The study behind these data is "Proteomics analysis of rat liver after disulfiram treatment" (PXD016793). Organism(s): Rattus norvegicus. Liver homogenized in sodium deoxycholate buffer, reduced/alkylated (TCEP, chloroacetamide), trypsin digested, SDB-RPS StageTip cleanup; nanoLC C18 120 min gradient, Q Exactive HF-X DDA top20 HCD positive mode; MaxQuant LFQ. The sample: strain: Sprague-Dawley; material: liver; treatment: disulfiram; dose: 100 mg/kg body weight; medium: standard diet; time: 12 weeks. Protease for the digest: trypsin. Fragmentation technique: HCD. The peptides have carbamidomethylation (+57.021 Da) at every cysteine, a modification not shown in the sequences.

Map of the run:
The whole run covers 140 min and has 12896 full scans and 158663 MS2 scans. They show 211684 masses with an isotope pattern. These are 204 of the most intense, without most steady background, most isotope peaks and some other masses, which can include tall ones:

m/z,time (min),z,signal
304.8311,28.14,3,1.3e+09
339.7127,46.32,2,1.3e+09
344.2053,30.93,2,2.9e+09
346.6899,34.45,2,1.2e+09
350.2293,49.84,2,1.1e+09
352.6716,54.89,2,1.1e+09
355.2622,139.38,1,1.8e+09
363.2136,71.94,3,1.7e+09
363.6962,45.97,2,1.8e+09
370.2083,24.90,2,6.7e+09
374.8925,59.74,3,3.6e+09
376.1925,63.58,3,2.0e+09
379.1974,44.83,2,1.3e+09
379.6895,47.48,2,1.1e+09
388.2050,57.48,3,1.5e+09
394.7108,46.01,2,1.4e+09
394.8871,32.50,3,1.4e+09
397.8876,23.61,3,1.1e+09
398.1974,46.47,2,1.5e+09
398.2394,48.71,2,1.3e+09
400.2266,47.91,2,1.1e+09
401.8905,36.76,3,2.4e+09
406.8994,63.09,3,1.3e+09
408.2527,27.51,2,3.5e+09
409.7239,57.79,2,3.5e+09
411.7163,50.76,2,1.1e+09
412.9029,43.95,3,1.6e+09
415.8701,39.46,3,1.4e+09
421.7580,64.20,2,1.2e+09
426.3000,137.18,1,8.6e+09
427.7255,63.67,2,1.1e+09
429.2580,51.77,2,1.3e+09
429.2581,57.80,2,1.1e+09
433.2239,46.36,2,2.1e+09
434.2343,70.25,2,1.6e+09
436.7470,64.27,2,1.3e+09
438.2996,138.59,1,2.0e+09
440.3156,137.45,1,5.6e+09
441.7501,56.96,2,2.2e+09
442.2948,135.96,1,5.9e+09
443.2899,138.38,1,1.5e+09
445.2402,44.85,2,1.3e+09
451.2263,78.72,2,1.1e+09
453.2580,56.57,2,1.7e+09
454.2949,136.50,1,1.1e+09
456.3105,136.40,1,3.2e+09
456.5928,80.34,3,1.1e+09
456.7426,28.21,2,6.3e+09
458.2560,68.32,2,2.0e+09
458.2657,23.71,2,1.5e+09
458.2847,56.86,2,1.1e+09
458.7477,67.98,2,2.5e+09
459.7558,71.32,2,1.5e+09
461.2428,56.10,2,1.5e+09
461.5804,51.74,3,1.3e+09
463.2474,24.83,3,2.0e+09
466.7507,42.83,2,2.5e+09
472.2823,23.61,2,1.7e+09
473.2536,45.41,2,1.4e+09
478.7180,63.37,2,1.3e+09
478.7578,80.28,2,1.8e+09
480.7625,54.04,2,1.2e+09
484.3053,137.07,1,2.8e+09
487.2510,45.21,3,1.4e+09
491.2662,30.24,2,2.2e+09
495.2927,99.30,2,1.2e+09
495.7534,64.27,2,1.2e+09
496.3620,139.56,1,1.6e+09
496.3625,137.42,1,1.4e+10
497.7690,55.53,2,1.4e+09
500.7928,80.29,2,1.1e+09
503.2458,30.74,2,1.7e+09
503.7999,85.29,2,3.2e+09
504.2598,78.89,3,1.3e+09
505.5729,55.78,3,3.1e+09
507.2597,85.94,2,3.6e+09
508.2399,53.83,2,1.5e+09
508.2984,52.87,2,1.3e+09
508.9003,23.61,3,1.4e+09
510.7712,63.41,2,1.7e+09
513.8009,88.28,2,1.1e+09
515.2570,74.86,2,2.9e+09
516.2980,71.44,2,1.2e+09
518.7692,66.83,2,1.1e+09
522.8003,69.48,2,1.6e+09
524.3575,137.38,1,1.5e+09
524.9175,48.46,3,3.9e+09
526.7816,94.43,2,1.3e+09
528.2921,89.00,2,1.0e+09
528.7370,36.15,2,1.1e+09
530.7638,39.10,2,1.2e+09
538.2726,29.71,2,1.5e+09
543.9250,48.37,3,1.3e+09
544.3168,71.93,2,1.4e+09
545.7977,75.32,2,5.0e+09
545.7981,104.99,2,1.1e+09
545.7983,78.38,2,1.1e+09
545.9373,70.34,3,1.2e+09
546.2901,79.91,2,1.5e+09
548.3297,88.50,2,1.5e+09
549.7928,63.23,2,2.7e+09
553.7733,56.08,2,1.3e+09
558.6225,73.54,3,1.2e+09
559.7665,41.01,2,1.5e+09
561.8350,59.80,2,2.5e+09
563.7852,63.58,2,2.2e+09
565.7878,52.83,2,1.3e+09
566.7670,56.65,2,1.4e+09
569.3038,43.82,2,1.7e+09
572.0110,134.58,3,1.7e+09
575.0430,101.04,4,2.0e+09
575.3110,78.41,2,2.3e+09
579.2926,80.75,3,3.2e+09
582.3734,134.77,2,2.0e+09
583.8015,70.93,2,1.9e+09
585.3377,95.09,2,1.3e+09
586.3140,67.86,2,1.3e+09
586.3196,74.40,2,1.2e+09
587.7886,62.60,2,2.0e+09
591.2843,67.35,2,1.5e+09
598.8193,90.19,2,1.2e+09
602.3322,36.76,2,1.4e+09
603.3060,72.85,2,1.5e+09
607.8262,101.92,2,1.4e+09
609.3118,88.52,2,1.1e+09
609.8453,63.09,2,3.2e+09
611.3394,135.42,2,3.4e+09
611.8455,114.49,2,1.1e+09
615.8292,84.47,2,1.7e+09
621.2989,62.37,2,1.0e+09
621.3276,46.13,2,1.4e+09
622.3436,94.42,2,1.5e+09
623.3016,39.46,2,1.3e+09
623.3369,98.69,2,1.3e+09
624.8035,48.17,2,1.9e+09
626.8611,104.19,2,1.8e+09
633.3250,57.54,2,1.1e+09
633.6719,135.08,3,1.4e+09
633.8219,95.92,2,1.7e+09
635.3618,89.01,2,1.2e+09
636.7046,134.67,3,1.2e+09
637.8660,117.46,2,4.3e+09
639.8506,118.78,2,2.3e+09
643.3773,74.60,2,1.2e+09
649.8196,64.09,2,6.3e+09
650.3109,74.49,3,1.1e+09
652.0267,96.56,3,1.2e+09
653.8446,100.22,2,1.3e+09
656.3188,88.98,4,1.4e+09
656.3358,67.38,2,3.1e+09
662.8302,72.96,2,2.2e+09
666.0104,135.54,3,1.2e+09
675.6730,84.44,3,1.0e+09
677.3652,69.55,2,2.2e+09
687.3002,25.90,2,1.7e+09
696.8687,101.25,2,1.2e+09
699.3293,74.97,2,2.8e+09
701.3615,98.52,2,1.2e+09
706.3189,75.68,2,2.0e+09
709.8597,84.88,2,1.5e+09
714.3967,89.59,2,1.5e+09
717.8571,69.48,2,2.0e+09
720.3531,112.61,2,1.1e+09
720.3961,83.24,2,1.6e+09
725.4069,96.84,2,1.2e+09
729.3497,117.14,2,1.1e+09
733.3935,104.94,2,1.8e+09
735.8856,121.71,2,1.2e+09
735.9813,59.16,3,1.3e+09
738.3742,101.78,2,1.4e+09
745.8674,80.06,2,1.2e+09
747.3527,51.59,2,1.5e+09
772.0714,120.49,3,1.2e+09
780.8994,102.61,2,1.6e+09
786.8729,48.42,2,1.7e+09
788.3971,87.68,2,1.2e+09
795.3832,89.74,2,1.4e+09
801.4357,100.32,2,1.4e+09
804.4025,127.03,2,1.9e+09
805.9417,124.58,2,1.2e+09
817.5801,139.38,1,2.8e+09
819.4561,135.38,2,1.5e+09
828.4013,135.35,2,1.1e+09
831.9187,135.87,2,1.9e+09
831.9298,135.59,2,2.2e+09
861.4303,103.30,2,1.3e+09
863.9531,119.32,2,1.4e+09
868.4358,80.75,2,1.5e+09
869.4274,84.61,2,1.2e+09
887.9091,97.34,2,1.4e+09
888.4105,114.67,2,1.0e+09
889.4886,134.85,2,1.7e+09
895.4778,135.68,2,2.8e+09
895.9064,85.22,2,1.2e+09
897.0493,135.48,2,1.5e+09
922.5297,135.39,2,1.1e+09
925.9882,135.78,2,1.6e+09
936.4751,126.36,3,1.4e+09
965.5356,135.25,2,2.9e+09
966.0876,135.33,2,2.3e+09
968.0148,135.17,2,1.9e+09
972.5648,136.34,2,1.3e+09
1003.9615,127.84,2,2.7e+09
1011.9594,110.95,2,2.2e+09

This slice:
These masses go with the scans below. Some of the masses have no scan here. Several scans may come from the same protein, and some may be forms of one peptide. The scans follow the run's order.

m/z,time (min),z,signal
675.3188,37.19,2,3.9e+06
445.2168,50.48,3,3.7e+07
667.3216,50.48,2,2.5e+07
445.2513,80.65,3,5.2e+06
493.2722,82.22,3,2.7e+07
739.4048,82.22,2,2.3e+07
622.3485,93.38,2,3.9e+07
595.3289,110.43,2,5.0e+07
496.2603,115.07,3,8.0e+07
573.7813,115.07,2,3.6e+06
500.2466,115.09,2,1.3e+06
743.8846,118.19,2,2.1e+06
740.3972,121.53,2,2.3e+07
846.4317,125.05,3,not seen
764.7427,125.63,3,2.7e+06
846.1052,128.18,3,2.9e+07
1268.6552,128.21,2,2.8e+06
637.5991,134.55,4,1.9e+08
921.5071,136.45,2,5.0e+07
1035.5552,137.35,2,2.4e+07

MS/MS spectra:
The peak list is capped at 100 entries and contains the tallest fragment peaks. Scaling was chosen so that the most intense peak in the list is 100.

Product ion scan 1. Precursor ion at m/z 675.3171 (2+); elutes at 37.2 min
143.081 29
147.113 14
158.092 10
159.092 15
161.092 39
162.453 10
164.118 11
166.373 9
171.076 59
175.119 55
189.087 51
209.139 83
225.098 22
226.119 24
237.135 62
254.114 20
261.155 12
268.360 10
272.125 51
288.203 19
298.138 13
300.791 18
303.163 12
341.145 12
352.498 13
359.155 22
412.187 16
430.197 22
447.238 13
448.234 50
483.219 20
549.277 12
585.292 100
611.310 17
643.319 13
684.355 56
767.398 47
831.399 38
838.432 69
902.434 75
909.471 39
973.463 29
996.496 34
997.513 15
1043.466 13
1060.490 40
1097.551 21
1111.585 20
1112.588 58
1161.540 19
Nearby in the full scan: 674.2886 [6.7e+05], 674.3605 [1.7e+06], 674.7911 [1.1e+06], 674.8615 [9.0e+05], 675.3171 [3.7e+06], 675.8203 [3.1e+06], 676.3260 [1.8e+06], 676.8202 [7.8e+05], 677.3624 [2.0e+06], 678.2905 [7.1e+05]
Interpretation: none found

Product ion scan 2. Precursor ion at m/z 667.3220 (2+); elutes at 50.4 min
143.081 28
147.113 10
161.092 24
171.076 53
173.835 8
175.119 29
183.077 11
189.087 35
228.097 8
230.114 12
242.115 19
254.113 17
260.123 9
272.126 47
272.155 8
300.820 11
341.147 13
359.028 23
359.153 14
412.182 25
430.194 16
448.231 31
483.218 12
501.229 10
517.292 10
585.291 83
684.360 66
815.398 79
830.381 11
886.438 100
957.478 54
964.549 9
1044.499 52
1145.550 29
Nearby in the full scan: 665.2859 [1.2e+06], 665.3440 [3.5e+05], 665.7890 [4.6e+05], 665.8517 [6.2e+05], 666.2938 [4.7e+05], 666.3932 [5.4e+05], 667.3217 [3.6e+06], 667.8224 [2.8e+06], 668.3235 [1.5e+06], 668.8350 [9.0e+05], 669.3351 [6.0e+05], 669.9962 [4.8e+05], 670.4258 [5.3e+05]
Interpretation: STTSAAMVHCLR, 0.99
Protein: a variant or close relative of Carboxylesterase 1E (Ces1e, Q63108)
Matched peaks:
int AA	143.081
a2	161.092
b2-H2O	171.076
y1	175.119
b2	189.087
int SAA	230.114
int TSA-H2O	242.115
int TSA	260.123
b3-H2O	272.126
b4-H2O	359.153
b5-H2O	430.194
y3	448.231
b6-H2O	501.229
y4	585.291
y5	684.360
y6	815.398
y7	886.438
y8	957.478
y9	1044.499
y10	1145.550

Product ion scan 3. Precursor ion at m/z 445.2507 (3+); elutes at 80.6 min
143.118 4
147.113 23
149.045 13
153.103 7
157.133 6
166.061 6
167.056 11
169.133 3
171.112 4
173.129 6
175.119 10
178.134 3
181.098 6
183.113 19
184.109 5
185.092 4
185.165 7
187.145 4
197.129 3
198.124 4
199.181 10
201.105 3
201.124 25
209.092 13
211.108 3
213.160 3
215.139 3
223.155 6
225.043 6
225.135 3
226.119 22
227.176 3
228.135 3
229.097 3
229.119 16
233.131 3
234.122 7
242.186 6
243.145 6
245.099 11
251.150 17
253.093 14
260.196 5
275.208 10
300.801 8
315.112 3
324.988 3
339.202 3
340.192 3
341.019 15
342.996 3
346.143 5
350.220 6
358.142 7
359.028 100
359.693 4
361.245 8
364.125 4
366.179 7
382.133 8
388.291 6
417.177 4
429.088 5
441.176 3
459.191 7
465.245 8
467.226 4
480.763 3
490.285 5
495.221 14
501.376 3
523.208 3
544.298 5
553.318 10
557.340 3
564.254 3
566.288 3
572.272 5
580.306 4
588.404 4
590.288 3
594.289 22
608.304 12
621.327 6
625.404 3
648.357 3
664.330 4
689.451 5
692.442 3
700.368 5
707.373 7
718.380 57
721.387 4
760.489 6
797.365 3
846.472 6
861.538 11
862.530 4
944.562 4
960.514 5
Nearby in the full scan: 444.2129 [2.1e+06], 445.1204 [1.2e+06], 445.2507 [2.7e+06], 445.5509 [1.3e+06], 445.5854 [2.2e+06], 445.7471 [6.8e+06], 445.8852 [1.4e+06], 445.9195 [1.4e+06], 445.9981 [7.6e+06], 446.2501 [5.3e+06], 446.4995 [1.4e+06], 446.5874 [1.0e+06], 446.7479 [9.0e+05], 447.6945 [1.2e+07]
Interpretation: LDPM(+15.99)TATSLLKK, 0.99
Protein: Carboxylesterase 1E (Ces1e, Q63108)
Matched peaks:
y1	147.113
a2	201.124
b2-H2O	211.108
b2	229.119
y2	275.208
y3	388.291
y4	501.376
y10 2+	553.318
y5	588.404
y6	689.451
y7	760.489
y8	861.538
Likely interfering peptide: VLHDEILNKPMETLK/4 at m/z 445.75, with b2 213.160, y2 260.196, b3 350.220, y3 361.245, b4 465.245, y4 490.285, b5 594.289, y5 621.327, b6 707.373, y6 718.380, y7 846.472, y8 960.514

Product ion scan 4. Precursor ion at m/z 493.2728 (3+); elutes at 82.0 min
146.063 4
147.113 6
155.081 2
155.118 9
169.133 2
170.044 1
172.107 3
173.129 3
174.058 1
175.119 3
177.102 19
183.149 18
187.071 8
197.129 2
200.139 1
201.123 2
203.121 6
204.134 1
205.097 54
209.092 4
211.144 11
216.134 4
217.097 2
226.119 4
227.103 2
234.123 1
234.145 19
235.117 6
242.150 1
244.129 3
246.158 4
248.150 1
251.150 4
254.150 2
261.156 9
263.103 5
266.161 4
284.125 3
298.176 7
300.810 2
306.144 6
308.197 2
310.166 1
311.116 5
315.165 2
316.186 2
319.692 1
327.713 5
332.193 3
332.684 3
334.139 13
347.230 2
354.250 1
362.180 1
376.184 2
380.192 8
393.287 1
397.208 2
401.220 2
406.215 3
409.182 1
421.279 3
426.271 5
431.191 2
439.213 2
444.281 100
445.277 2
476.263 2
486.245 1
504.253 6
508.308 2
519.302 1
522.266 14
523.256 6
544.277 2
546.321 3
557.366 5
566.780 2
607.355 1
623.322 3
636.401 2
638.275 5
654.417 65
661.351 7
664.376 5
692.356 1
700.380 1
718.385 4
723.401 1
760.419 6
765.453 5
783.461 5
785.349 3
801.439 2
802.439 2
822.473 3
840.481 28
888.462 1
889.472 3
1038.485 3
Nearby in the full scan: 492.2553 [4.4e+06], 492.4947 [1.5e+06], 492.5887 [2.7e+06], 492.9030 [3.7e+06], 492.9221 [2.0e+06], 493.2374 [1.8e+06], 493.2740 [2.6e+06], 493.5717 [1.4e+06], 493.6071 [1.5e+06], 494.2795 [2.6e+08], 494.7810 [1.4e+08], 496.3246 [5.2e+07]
Interpretation: HPSSLPVVDTLQGK, 0.99
Protein: Carboxylesterase 1E (Ces1e, Q63108)
Matched peaks:
y1	147.113
y2	204.134
b4 2+	205.097
b2	235.117
b6 2+	310.166
y3-NH3	315.165
y3	332.193
b4	409.182
y4	445.277
b5-H2O	504.253
b5	522.266
y5	546.321
y6	661.351
b7-H2O	700.380
b7	718.385
y7	760.419

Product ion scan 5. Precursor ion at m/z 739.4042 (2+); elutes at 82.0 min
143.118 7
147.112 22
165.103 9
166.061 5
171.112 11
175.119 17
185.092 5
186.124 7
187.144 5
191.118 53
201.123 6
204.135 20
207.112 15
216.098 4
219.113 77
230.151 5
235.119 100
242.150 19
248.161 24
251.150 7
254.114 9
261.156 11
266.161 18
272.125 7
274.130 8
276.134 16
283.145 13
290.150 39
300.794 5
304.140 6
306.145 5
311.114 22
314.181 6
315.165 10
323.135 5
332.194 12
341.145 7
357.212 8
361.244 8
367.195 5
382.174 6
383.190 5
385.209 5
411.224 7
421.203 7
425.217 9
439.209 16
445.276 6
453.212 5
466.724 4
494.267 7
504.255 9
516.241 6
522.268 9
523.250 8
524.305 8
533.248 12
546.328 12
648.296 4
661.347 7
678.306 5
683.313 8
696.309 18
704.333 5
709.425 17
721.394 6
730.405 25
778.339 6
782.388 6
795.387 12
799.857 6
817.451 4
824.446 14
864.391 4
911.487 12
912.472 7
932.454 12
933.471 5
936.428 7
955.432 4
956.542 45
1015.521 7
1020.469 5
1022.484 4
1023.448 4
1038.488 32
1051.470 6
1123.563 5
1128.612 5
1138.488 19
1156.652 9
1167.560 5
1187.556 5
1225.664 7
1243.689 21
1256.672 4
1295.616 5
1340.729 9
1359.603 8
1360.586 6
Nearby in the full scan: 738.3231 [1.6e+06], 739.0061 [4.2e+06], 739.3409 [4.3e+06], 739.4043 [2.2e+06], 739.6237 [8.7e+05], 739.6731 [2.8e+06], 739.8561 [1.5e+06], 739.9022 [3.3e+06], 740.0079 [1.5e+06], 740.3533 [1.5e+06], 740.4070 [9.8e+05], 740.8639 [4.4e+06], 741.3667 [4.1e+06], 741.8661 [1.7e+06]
The same neutral mass as scan 4, in a different charge state and at about the same time. Recurring here: scan 4's b2, b5, y1, y2, y3, y4, y5 and y6.
Interpretation: HPSSLPVVDTLQGK, 0.99
Protein: Carboxylesterase 1E (Ces1e, Q63108)
Matched peaks:
y1	147.112
y2-H2O	186.124
y2	204.135
b2	235.119
int PSS-H2O	254.114
int PSS	272.125
b3-H2O	304.140
y3-H2O	314.181
y3-NH3	315.165
y3	332.194
int PSSL	385.209
int PVVD	411.224
y4	445.276
b5-H2O	504.255
b5	522.268
y5	546.328
y6	661.347
p-H2O 2+	730.405
b8	817.451
y9	956.542
b10-H2O	1015.521
b11-H2O	1128.612
y11	1156.652
y12-H2O	1225.664
y12	1243.689
b12-H2O	1256.672
y13	1340.729

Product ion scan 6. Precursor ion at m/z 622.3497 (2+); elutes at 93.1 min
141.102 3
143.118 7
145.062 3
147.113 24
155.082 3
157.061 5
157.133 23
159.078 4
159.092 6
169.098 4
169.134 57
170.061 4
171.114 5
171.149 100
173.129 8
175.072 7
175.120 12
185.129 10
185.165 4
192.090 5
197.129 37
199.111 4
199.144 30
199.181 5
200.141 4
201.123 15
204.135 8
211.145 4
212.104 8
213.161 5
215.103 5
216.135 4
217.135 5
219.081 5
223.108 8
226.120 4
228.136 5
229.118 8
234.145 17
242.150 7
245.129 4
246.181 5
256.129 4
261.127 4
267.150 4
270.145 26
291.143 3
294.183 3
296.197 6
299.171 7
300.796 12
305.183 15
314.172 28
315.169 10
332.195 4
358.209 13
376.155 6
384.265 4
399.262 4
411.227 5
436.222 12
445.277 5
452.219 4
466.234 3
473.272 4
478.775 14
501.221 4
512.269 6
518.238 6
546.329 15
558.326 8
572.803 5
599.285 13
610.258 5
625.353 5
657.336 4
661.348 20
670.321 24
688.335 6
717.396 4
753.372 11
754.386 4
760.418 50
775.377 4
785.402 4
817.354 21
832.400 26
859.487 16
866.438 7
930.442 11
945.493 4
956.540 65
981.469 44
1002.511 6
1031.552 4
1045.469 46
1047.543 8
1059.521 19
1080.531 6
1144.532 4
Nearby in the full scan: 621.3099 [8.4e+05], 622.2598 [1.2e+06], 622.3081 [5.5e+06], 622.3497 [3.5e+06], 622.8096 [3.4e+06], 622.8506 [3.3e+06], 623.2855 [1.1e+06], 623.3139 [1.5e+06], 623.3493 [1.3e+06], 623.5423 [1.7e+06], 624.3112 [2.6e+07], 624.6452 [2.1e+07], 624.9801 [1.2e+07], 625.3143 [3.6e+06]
Relative to scan 5, this peptide measures about 234.11 Da lighter. Shared peaks include scan 5's y1, y2, y3, y4, y5, y6 and y9.
Interpretation: SSLPVVDTLQGK, 0.99
Protein: Carboxylesterase 1E (Ces1e, Q63108)
Matched peaks:
y1	147.113
b2-H2O	157.061
b2	175.072
y2	204.135
b3-H2O	270.145
int PVV	296.197
int LQG	299.171
int VVD	314.172
y3-NH3	315.169
y3	332.195
int PVVD	411.227
y4	445.277
y9 2+	478.775
int PVVDT	512.269
y5	546.329
int PVVDTL	625.353
y6	661.348
y7	760.418
y8	859.487
y9	956.540

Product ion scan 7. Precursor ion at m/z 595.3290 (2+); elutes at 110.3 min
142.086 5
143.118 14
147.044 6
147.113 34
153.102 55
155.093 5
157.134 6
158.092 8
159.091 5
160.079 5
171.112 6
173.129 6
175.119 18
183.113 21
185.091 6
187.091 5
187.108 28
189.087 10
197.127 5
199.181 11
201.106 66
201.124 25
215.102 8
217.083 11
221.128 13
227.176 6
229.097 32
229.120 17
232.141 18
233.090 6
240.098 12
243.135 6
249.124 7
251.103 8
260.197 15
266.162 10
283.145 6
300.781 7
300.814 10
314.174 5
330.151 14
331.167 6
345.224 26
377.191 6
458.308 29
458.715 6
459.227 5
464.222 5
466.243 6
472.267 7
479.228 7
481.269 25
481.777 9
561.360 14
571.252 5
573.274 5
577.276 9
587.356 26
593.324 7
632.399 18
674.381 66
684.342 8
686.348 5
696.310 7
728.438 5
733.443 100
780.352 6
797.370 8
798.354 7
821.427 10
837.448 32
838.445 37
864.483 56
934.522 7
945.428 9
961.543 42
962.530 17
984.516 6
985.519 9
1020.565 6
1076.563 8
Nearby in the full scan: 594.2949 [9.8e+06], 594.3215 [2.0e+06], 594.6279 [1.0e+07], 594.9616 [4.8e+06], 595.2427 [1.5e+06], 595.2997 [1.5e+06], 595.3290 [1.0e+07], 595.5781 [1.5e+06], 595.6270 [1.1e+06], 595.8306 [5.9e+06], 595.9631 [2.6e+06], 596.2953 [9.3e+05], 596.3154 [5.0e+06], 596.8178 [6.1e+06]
Against scan 3, the neutral mass is about 144.09 Da lighter. Shared peaks include scan 3's b2 and y1. Shifted by that mass, divided by the ion's charge: that scan's y10 2+ to 481.269 (y9 2+ here).
Interpretation: LDPMTATSLLK, 0.99
Protein: Carboxylesterase 1E (Ces1e, Q63108)
Matched peaks:
y1	147.113
a2	201.124
b2	229.120
y2	260.197
int PMT	330.151
y9-H2O 2+	472.267
y9 2+	481.269
y5	561.360
y6	632.399
y7	733.443
y8	864.483
y9	961.543
y10	1076.563

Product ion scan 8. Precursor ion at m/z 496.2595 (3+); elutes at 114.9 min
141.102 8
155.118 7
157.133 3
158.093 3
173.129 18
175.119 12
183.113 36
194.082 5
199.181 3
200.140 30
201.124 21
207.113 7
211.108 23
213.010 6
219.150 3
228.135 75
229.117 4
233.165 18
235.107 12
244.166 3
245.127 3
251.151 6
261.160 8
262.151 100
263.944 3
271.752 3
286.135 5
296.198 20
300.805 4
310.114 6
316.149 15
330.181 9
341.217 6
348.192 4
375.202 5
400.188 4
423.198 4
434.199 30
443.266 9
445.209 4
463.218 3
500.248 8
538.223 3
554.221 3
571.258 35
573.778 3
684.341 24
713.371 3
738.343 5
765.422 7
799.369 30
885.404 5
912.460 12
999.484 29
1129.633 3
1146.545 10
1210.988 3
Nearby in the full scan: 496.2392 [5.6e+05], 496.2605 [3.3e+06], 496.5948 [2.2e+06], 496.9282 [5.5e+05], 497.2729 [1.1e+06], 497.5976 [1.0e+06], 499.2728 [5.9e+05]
Interpretation: LNLFSLDLHGDSR, 0.99
Protein: Carboxylesterase 1E (Ces1e, Q63108)
Matched peaks:
y1-NH3	158.093
int SL-CO	173.129
y1	175.119
int SL-H2O	183.113
a2	200.140
int SL	201.124
int FS-CO	207.113
b2-NH3	211.108
b2	228.135
int LD	229.117
int LF-CO	233.165
int FS	235.107
y2-NH3	245.127
int LH	251.151
int LF	261.160
y2	262.151
y5 2+	286.135
int HGD	310.114
int SLD	316.149
int LFS-H2O	330.181
b3	341.217
int LFS	348.192
int NLF	375.202
y7 2+	400.188
int DLHG	423.198
y4	434.199
int FSLD	463.218
y9 2+	500.248
y5	571.258
y10 2+	573.778
y6	684.341
y7	799.369
y8	912.460
y9	999.484
y10	1146.545

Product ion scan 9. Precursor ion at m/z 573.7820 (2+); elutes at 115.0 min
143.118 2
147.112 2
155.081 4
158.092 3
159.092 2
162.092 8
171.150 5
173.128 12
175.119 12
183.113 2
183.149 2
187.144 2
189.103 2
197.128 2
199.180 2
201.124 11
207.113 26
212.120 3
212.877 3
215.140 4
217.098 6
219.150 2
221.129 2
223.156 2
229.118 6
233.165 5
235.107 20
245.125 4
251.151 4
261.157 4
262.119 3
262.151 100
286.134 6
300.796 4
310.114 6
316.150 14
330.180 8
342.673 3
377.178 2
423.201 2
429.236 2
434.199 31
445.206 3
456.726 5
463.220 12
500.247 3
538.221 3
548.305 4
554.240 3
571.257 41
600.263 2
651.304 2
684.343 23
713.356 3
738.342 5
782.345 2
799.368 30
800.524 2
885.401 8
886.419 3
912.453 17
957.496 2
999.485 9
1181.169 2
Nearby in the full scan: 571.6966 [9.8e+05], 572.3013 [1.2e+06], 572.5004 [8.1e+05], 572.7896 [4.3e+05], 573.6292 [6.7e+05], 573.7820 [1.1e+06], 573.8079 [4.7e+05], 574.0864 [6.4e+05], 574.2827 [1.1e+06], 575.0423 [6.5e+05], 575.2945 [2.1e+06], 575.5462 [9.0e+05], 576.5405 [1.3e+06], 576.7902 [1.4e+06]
Compared with scan 8, this peptide measures about 340.21 Da lighter. The two peak together, so the shorter may have broken off the longer in the ion source. The peaks in common include scan 8's y4, y5, y5 2+, y6, y7, y8, y9 and y9 2+.
Interpretation: FSLDLHGDSR, 0.99
Protein: Carboxylesterase 1E (Ces1e, Q63108)
Matched peaks:
y1-NH3	158.092
int SL-CO	173.128
y1	175.119
int SL-H2O	183.113
int SL	201.124
a2	207.113
b2-H2O	217.098
int LH-CO	223.156
int LD	229.118
b2	235.107
y2-NH3	245.125
int LH	251.151
y2	262.151
y5 2+	286.134
int HGD	310.114
int SLD	316.150
b3-H2O	330.180
y6 2+	342.673
y3	377.178
int DLHG	423.201
int SLDL	429.236
y4	434.199
b4-H2O	445.206
y8 2+	456.726
b4	463.220
y9 2+	500.247
y5	571.257
y6	684.343
b6	713.356
y7-NH3	782.345
y7	799.368
b8	885.401
y8	912.453
y9	999.485

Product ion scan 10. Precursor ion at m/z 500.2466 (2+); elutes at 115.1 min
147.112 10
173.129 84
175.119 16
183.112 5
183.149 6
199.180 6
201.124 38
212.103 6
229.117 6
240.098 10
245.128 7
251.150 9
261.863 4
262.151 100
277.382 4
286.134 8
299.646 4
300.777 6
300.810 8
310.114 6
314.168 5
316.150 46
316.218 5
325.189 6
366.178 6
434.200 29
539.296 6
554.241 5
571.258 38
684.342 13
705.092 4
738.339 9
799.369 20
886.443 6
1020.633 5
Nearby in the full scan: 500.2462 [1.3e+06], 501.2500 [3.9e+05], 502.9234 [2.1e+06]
Compared with scan 9, this peptide measures about 147.07 Da lighter. The two peak together, so the shorter may have broken off the longer in the ion source. Recurring here: scan 9's y1, y2, y4, y5, y5 2+, y6 and y7. Shifted by that mass: that scan's b4 to 316.150 (b3 here), b8 to 738.339 (b7 here).
Interpretation: SLDLHGDSR, 0.99
Protein: Carboxylesterase 1E (Ces1e, Q63108)
Matched peaks:
a2	173.129
y1	175.119
b2-H2O	183.112
b2	201.124
int LD	229.117
y2-NH3	245.128
int LH	251.150
y2	262.151
y5 2+	286.134
int HGD	310.114
b3	316.150
int DLH	366.178
y4	434.200
y5	571.258
y6	684.342
b7	738.339
y7	799.369

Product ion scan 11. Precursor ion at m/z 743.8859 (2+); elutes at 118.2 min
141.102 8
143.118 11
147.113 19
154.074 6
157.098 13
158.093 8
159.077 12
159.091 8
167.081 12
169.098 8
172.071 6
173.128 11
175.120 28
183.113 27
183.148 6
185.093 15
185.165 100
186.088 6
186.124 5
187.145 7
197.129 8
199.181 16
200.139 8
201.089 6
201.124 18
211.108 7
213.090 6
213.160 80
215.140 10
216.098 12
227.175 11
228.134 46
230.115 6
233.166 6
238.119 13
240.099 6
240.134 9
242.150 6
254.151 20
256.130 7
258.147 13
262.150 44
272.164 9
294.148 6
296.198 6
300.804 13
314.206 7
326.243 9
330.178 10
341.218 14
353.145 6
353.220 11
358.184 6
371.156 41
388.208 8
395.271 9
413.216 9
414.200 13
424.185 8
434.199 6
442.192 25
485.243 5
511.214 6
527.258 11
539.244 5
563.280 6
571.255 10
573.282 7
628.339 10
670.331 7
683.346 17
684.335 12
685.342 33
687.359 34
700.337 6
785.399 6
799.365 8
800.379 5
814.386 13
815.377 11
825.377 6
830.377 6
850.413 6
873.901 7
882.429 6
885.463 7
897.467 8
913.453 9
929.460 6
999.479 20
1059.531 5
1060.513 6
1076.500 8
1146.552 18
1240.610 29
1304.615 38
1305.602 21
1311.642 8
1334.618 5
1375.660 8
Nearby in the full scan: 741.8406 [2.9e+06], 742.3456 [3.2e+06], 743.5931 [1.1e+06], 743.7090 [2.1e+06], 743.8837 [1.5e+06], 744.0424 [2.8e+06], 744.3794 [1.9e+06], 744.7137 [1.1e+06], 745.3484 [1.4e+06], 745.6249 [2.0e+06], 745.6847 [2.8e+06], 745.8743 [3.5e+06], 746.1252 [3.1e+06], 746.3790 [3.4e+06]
Same neutral mass as scan 8, in a different charge state, but 3 min later. Recurring here: scan 8's y1, y2, y4, y5, y6, y7, y9 and y10.
Interpretation: LNLFSLDLHGDSR, 0.99
Protein: Carboxylesterase 1E (Ces1e, Q63108)
Matched peaks:
y1-NH3	158.093
y1	175.120
a2	200.139
b2-NH3	211.108
b2	228.134
y2	262.150
b3	341.218
y4	434.199
y5	571.255
y6	684.335
y7	799.365
y9	999.479
y10	1146.552

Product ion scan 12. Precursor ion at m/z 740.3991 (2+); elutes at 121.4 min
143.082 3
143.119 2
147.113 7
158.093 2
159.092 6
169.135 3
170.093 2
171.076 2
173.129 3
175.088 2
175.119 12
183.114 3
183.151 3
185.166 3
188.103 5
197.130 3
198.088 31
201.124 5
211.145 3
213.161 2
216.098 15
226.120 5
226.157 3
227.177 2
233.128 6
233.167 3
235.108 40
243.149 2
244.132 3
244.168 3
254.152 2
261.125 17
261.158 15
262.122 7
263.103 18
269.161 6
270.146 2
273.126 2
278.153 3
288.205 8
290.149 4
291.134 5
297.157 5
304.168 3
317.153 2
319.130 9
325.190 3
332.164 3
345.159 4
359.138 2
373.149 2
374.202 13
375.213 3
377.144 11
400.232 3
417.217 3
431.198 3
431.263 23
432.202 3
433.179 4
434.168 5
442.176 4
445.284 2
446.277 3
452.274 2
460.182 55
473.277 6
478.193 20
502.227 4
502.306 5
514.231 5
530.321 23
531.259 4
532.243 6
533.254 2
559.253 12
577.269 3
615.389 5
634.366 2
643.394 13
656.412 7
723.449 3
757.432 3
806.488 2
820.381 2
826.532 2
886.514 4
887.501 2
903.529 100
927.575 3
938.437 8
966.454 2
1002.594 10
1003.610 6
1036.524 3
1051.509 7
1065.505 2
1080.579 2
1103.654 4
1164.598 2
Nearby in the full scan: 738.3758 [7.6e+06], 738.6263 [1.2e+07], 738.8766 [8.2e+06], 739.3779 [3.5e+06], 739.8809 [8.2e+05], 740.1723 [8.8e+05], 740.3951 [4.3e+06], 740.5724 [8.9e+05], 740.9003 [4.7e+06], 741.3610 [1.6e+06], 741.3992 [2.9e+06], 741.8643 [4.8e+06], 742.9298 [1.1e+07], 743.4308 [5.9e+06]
Interpretation: DFNTVPYIVGINK, 0.99
Protein: Carboxylesterase 1E (Ces1e, Q63108)
Matched peaks:
y1	147.113
int VP-CO	169.135
int TV-CO	173.129
int TV-H2O	183.114
int IV-CO	185.166
int NT-CO	188.103
int VP	197.130
int NT-H2O	198.088
int TV	201.124
int IV	213.161
int NT	216.098
int PY-CO	233.128
a2	235.108
y2-NH3	244.132
int PY	261.125
y2	261.158
b2	263.103
b3-H2O	359.138
b3	377.144
y4	431.263
y8 2+	452.274
b4-H2O	460.182
int VPYI	473.277
b4	478.193
y5	530.321
b5-H2O	559.253
b5	577.269
y7	806.488
y8-NH3	886.514
y8	903.529
y9	1002.594
y10	1103.654

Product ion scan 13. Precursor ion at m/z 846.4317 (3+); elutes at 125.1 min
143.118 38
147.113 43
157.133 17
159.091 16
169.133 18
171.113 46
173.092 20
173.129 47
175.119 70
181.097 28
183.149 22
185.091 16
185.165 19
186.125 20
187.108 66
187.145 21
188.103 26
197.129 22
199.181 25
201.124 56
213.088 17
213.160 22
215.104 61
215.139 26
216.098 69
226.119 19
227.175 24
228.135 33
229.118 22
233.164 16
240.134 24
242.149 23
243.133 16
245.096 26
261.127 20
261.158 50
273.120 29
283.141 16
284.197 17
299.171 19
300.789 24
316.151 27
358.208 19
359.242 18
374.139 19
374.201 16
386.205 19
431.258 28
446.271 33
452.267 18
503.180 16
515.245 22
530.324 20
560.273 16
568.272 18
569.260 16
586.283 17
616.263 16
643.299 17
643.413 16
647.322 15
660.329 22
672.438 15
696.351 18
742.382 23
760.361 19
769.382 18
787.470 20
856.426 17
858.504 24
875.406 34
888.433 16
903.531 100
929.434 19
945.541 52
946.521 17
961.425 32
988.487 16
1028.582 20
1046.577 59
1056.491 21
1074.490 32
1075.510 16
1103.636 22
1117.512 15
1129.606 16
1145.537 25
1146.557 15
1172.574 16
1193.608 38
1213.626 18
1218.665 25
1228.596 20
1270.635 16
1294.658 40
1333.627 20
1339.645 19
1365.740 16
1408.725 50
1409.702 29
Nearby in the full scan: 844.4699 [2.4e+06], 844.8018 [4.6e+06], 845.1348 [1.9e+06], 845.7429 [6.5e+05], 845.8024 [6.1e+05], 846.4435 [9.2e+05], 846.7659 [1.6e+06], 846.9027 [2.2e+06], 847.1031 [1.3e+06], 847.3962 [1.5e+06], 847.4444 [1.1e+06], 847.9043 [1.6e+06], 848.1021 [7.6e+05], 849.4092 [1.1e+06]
Relative to scan 12, the neutral mass is about 1057.49 Da heavier. Recurring here: that scan's y1, y2, y4, y5, y8, y8 2+ and y10.
Interpretation: M(+15.99)PEEILAEKDFN(+0.98)TVPYIVGINK, 0.90
Protein: Carboxylesterase 1E (Ces1e, Q63108)
Matched peaks:
y1	147.113
b2-CH4SO	181.097
b2	245.096
y2	261.158
b3	374.139
y4	431.258
y8 2+	452.267
b4	503.180
y5	530.324
b5	616.263
y6	643.413
y8	903.531
b8	929.434
y10	1103.636
y11	1218.665
y12	1365.740

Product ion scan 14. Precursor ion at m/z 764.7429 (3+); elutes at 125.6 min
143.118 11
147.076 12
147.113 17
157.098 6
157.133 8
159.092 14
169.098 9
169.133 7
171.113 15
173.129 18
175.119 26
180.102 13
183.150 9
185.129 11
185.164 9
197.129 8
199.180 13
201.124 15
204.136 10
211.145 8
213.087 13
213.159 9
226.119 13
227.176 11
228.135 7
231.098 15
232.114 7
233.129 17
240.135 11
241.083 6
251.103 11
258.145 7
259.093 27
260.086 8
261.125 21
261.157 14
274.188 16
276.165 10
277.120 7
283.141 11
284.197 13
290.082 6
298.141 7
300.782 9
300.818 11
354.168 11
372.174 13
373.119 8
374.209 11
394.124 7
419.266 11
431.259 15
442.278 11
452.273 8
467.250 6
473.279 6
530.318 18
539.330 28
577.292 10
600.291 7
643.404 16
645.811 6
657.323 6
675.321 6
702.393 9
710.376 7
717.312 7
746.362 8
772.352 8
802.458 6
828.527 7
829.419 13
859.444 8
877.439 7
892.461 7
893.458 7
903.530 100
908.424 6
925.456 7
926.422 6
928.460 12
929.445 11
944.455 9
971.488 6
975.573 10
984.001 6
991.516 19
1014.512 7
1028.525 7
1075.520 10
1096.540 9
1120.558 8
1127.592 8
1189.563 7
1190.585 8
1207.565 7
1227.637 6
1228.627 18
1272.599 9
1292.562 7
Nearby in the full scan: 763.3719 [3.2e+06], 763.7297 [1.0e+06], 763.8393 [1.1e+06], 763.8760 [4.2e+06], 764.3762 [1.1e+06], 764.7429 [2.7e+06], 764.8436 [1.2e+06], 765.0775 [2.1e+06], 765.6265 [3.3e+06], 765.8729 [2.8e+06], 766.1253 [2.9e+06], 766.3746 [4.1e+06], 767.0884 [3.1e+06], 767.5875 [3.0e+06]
Relative to scan 12, the neutral mass is about 812.42 Da heavier. The peaks in common include scan 12's y1, y2, y4, y8 and y8 2+. Moved by the same mass: scan 12's b2 to 1075.520 (b9 here), b3 to 1189.563 (b10 here).
Interpretation: EEILAEKDFNTVPYIVGINK, 0.99
Protein: Carboxylesterase 1E (Ces1e, Q63108)
Matched peaks:
y1	147.113
a2	231.098
b2-H2O	241.083
b2	259.093
y2	261.157
b3-H2O	354.168
b3	372.174
int PYI	374.209
y4	431.259
y8 2+	452.273
b4-H2O	467.250
y6	643.404
b11 2+	645.811
y8	903.530
b8	928.460
b9	1075.520
b10	1189.563
b11-H2O	1272.599

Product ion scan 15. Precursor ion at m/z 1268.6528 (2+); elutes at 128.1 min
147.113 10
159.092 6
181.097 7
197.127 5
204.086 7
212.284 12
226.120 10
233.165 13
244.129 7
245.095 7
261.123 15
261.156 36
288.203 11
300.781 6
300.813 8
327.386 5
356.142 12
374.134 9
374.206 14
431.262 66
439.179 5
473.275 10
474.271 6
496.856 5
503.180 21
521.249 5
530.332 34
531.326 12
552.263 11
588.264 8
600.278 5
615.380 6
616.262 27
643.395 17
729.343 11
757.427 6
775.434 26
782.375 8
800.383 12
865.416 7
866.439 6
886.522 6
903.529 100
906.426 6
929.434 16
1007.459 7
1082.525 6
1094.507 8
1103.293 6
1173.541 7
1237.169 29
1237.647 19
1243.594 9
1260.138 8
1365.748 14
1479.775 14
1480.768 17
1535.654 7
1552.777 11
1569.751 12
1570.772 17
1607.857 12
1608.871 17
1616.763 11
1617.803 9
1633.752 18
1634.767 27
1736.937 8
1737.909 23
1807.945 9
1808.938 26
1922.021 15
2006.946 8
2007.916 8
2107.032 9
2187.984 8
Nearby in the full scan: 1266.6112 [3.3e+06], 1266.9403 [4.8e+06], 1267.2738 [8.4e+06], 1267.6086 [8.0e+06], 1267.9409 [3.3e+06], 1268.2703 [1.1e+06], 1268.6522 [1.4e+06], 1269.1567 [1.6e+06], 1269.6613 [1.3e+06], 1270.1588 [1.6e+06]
Compared with scan 13, this peptide measures about 0.98 Da lighter. Recurring here: that scan's b4, b5, b8, y1, y2, y4, y5 and y8.
Interpretation: M(+15.99)PEEILAEKDFNTVPYIVGINK, 0.99
Protein: Carboxylesterase 1E (Ces1e, Q63108)
Matched peaks:
y1	147.113
b2-CH4SO	181.097
int VP	197.127
y2-NH3	244.129
b2	245.095
int PY	261.123
y2	261.156
int PEE	356.142
b3	374.134
int PYI	374.206
y4	431.262
b4-CH4SO	439.179
int VPYI	473.275
b4	503.180
y5	530.332
b5-CH4SO	552.263
a5	588.264
b5	616.262
b6	729.343
b7-H2O	782.375
b7	800.383
y8	903.529
b8	929.434
p-NH3 2+	1260.138
y13	1479.775
y13 isotope	1480.768
y14	1607.857
y14 isotope	1608.871
b14-NH3	1616.763
b14	1633.752
b14 isotope	1634.767
y15	1736.937
y16	1807.945
b17	2006.946

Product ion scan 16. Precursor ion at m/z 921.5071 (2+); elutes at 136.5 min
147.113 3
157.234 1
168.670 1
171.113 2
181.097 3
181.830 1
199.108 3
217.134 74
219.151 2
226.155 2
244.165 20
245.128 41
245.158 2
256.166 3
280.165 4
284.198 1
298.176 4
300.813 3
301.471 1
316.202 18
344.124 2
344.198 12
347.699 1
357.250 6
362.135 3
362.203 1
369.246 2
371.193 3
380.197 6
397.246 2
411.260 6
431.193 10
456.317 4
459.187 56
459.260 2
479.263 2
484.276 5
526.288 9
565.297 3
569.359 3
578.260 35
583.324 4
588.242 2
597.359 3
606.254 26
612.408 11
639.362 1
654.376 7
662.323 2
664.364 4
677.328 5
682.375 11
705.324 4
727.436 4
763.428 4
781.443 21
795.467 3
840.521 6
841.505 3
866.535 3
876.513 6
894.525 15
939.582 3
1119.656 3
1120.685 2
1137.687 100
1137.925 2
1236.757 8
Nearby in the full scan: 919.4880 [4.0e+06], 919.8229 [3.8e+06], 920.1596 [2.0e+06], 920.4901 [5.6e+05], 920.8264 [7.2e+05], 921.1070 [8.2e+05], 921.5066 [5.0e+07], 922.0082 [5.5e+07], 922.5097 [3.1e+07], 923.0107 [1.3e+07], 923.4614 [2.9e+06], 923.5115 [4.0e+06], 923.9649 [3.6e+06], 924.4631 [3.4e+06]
Interpretation: (-17.03)-QSYPFVPTVLDGVVLPK, 0.99
Protein: Carboxylesterase 1E (Ces1e, Q63108)
Matched peaks:
y1	147.113
int PT-CO	171.113
int PT-H2O	181.097
int PT	199.108
int PF-CO	217.134
y2-H2O	226.155
y2	244.165
int PF	245.128
int GVV	256.166
int VPT-H2O	280.165
int VPT	298.176
b3-H2O	344.124
int PFV	344.198
y3	357.250
b3	362.135
int DGVV	371.193
int VPTV	397.246
int PTVL	411.260
a4	431.193
y4	456.317
b4	459.187
int PTVLD	526.288
a5	578.260
b5-H2O	588.242
b5	606.254
y6	612.408
a6	677.328
b6	705.324
y7	727.436
y8	840.521
y9	939.582
y11	1137.687
y12	1236.757

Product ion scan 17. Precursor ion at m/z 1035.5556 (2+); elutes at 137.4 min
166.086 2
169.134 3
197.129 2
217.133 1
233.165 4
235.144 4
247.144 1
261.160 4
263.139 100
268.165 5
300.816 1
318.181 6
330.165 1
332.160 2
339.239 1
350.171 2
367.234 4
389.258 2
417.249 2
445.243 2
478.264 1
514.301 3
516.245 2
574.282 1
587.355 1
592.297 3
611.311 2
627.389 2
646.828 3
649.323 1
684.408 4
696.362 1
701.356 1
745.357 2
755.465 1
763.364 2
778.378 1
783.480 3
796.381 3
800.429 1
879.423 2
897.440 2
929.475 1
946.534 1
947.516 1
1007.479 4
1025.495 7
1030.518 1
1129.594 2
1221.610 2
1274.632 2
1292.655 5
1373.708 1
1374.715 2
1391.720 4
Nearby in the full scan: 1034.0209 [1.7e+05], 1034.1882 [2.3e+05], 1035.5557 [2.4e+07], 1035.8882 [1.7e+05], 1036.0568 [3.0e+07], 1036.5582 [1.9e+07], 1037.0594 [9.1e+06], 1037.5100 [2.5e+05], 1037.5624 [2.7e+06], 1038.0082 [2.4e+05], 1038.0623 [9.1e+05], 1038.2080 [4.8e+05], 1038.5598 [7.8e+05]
Interpretation: YVSLEGFTQPVAVFLGVPF, 0.99
Protein: Carboxylesterase 1E (Ces1e, Q63108) (or a close relative)
Matched peaks:
y1	166.086
int PV-CO	169.134
int PV	197.129
int FL-CO	233.165
a2	235.144
int VF	247.144
int FL	261.160
b2	263.139
int PVA	268.165
int AVF	318.181
int SLE	330.165
b3-H2O	332.160
b3	350.171
int PVAV	367.234
int VAVF	417.249
b4-H2O	445.243
int PVAVF	514.301
b5-H2O	574.282
b5	592.297
int PVAVFL	627.389
b6	649.323
b7-H2O	778.378
b7	796.381
b8-H2O	879.423
b8	897.440
b9-H2O	1007.479
b9	1025.495
b11	1221.610
b12-H2O	1274.632
b12	1292.655
b13-H2O	1373.708
b13-H2O isotope	1374.715
b13	1391.720

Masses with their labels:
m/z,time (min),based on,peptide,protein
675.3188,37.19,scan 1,unassigned,-
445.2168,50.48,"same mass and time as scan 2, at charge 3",STTSAAMVHCLR,a variant or close relative of Ces1e
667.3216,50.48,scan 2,STTSAAMVHCLR,a variant or close relative of Ces1e
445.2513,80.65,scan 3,LDPM(+15.99)TATSLLKK,Ces1e
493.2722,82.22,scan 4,HPSSLPVVDTLQGK,Ces1e
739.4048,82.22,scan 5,HPSSLPVVDTLQGK,Ces1e
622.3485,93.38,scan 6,SSLPVVDTLQGK,Ces1e
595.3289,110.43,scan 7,LDPMTATSLLK,Ces1e
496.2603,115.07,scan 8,LNLFSLDLHGDSR,Ces1e
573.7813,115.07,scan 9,FSLDLHGDSR,Ces1e
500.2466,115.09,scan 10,SLDLHGDSR,Ces1e
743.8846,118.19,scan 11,LNLFSLDLHGDSR,Ces1e
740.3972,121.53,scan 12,DFNTVPYIVGINK,Ces1e
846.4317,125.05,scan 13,M(+15.99)PEEILAEKDFN(+0.98)TVPYIVGINK,Ces1e
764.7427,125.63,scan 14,EEILAEKDFNTVPYIVGINK,Ces1e
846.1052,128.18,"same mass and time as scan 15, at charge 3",M(+15.99)PEEILAEKDFNTVPYIVGINK,Ces1e
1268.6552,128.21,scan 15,M(+15.99)PEEILAEKDFNTVPYIVGINK,Ces1e
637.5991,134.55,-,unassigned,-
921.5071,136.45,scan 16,(-17.03)-QSYPFVPTVLDGVVLPK,Ces1e
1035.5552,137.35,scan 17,YVSLEGFTQPVAVFLGVPF,Ces1e (or a close relative)

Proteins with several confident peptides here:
- Scans 2, 3, 4, 5, 6, 7, 8, 9, 10, 11, 12, 13, 14, 15, 16 and 17: 13 peptides of Carboxylesterase 1E (Ces1e, Q63108) or of its close relatives.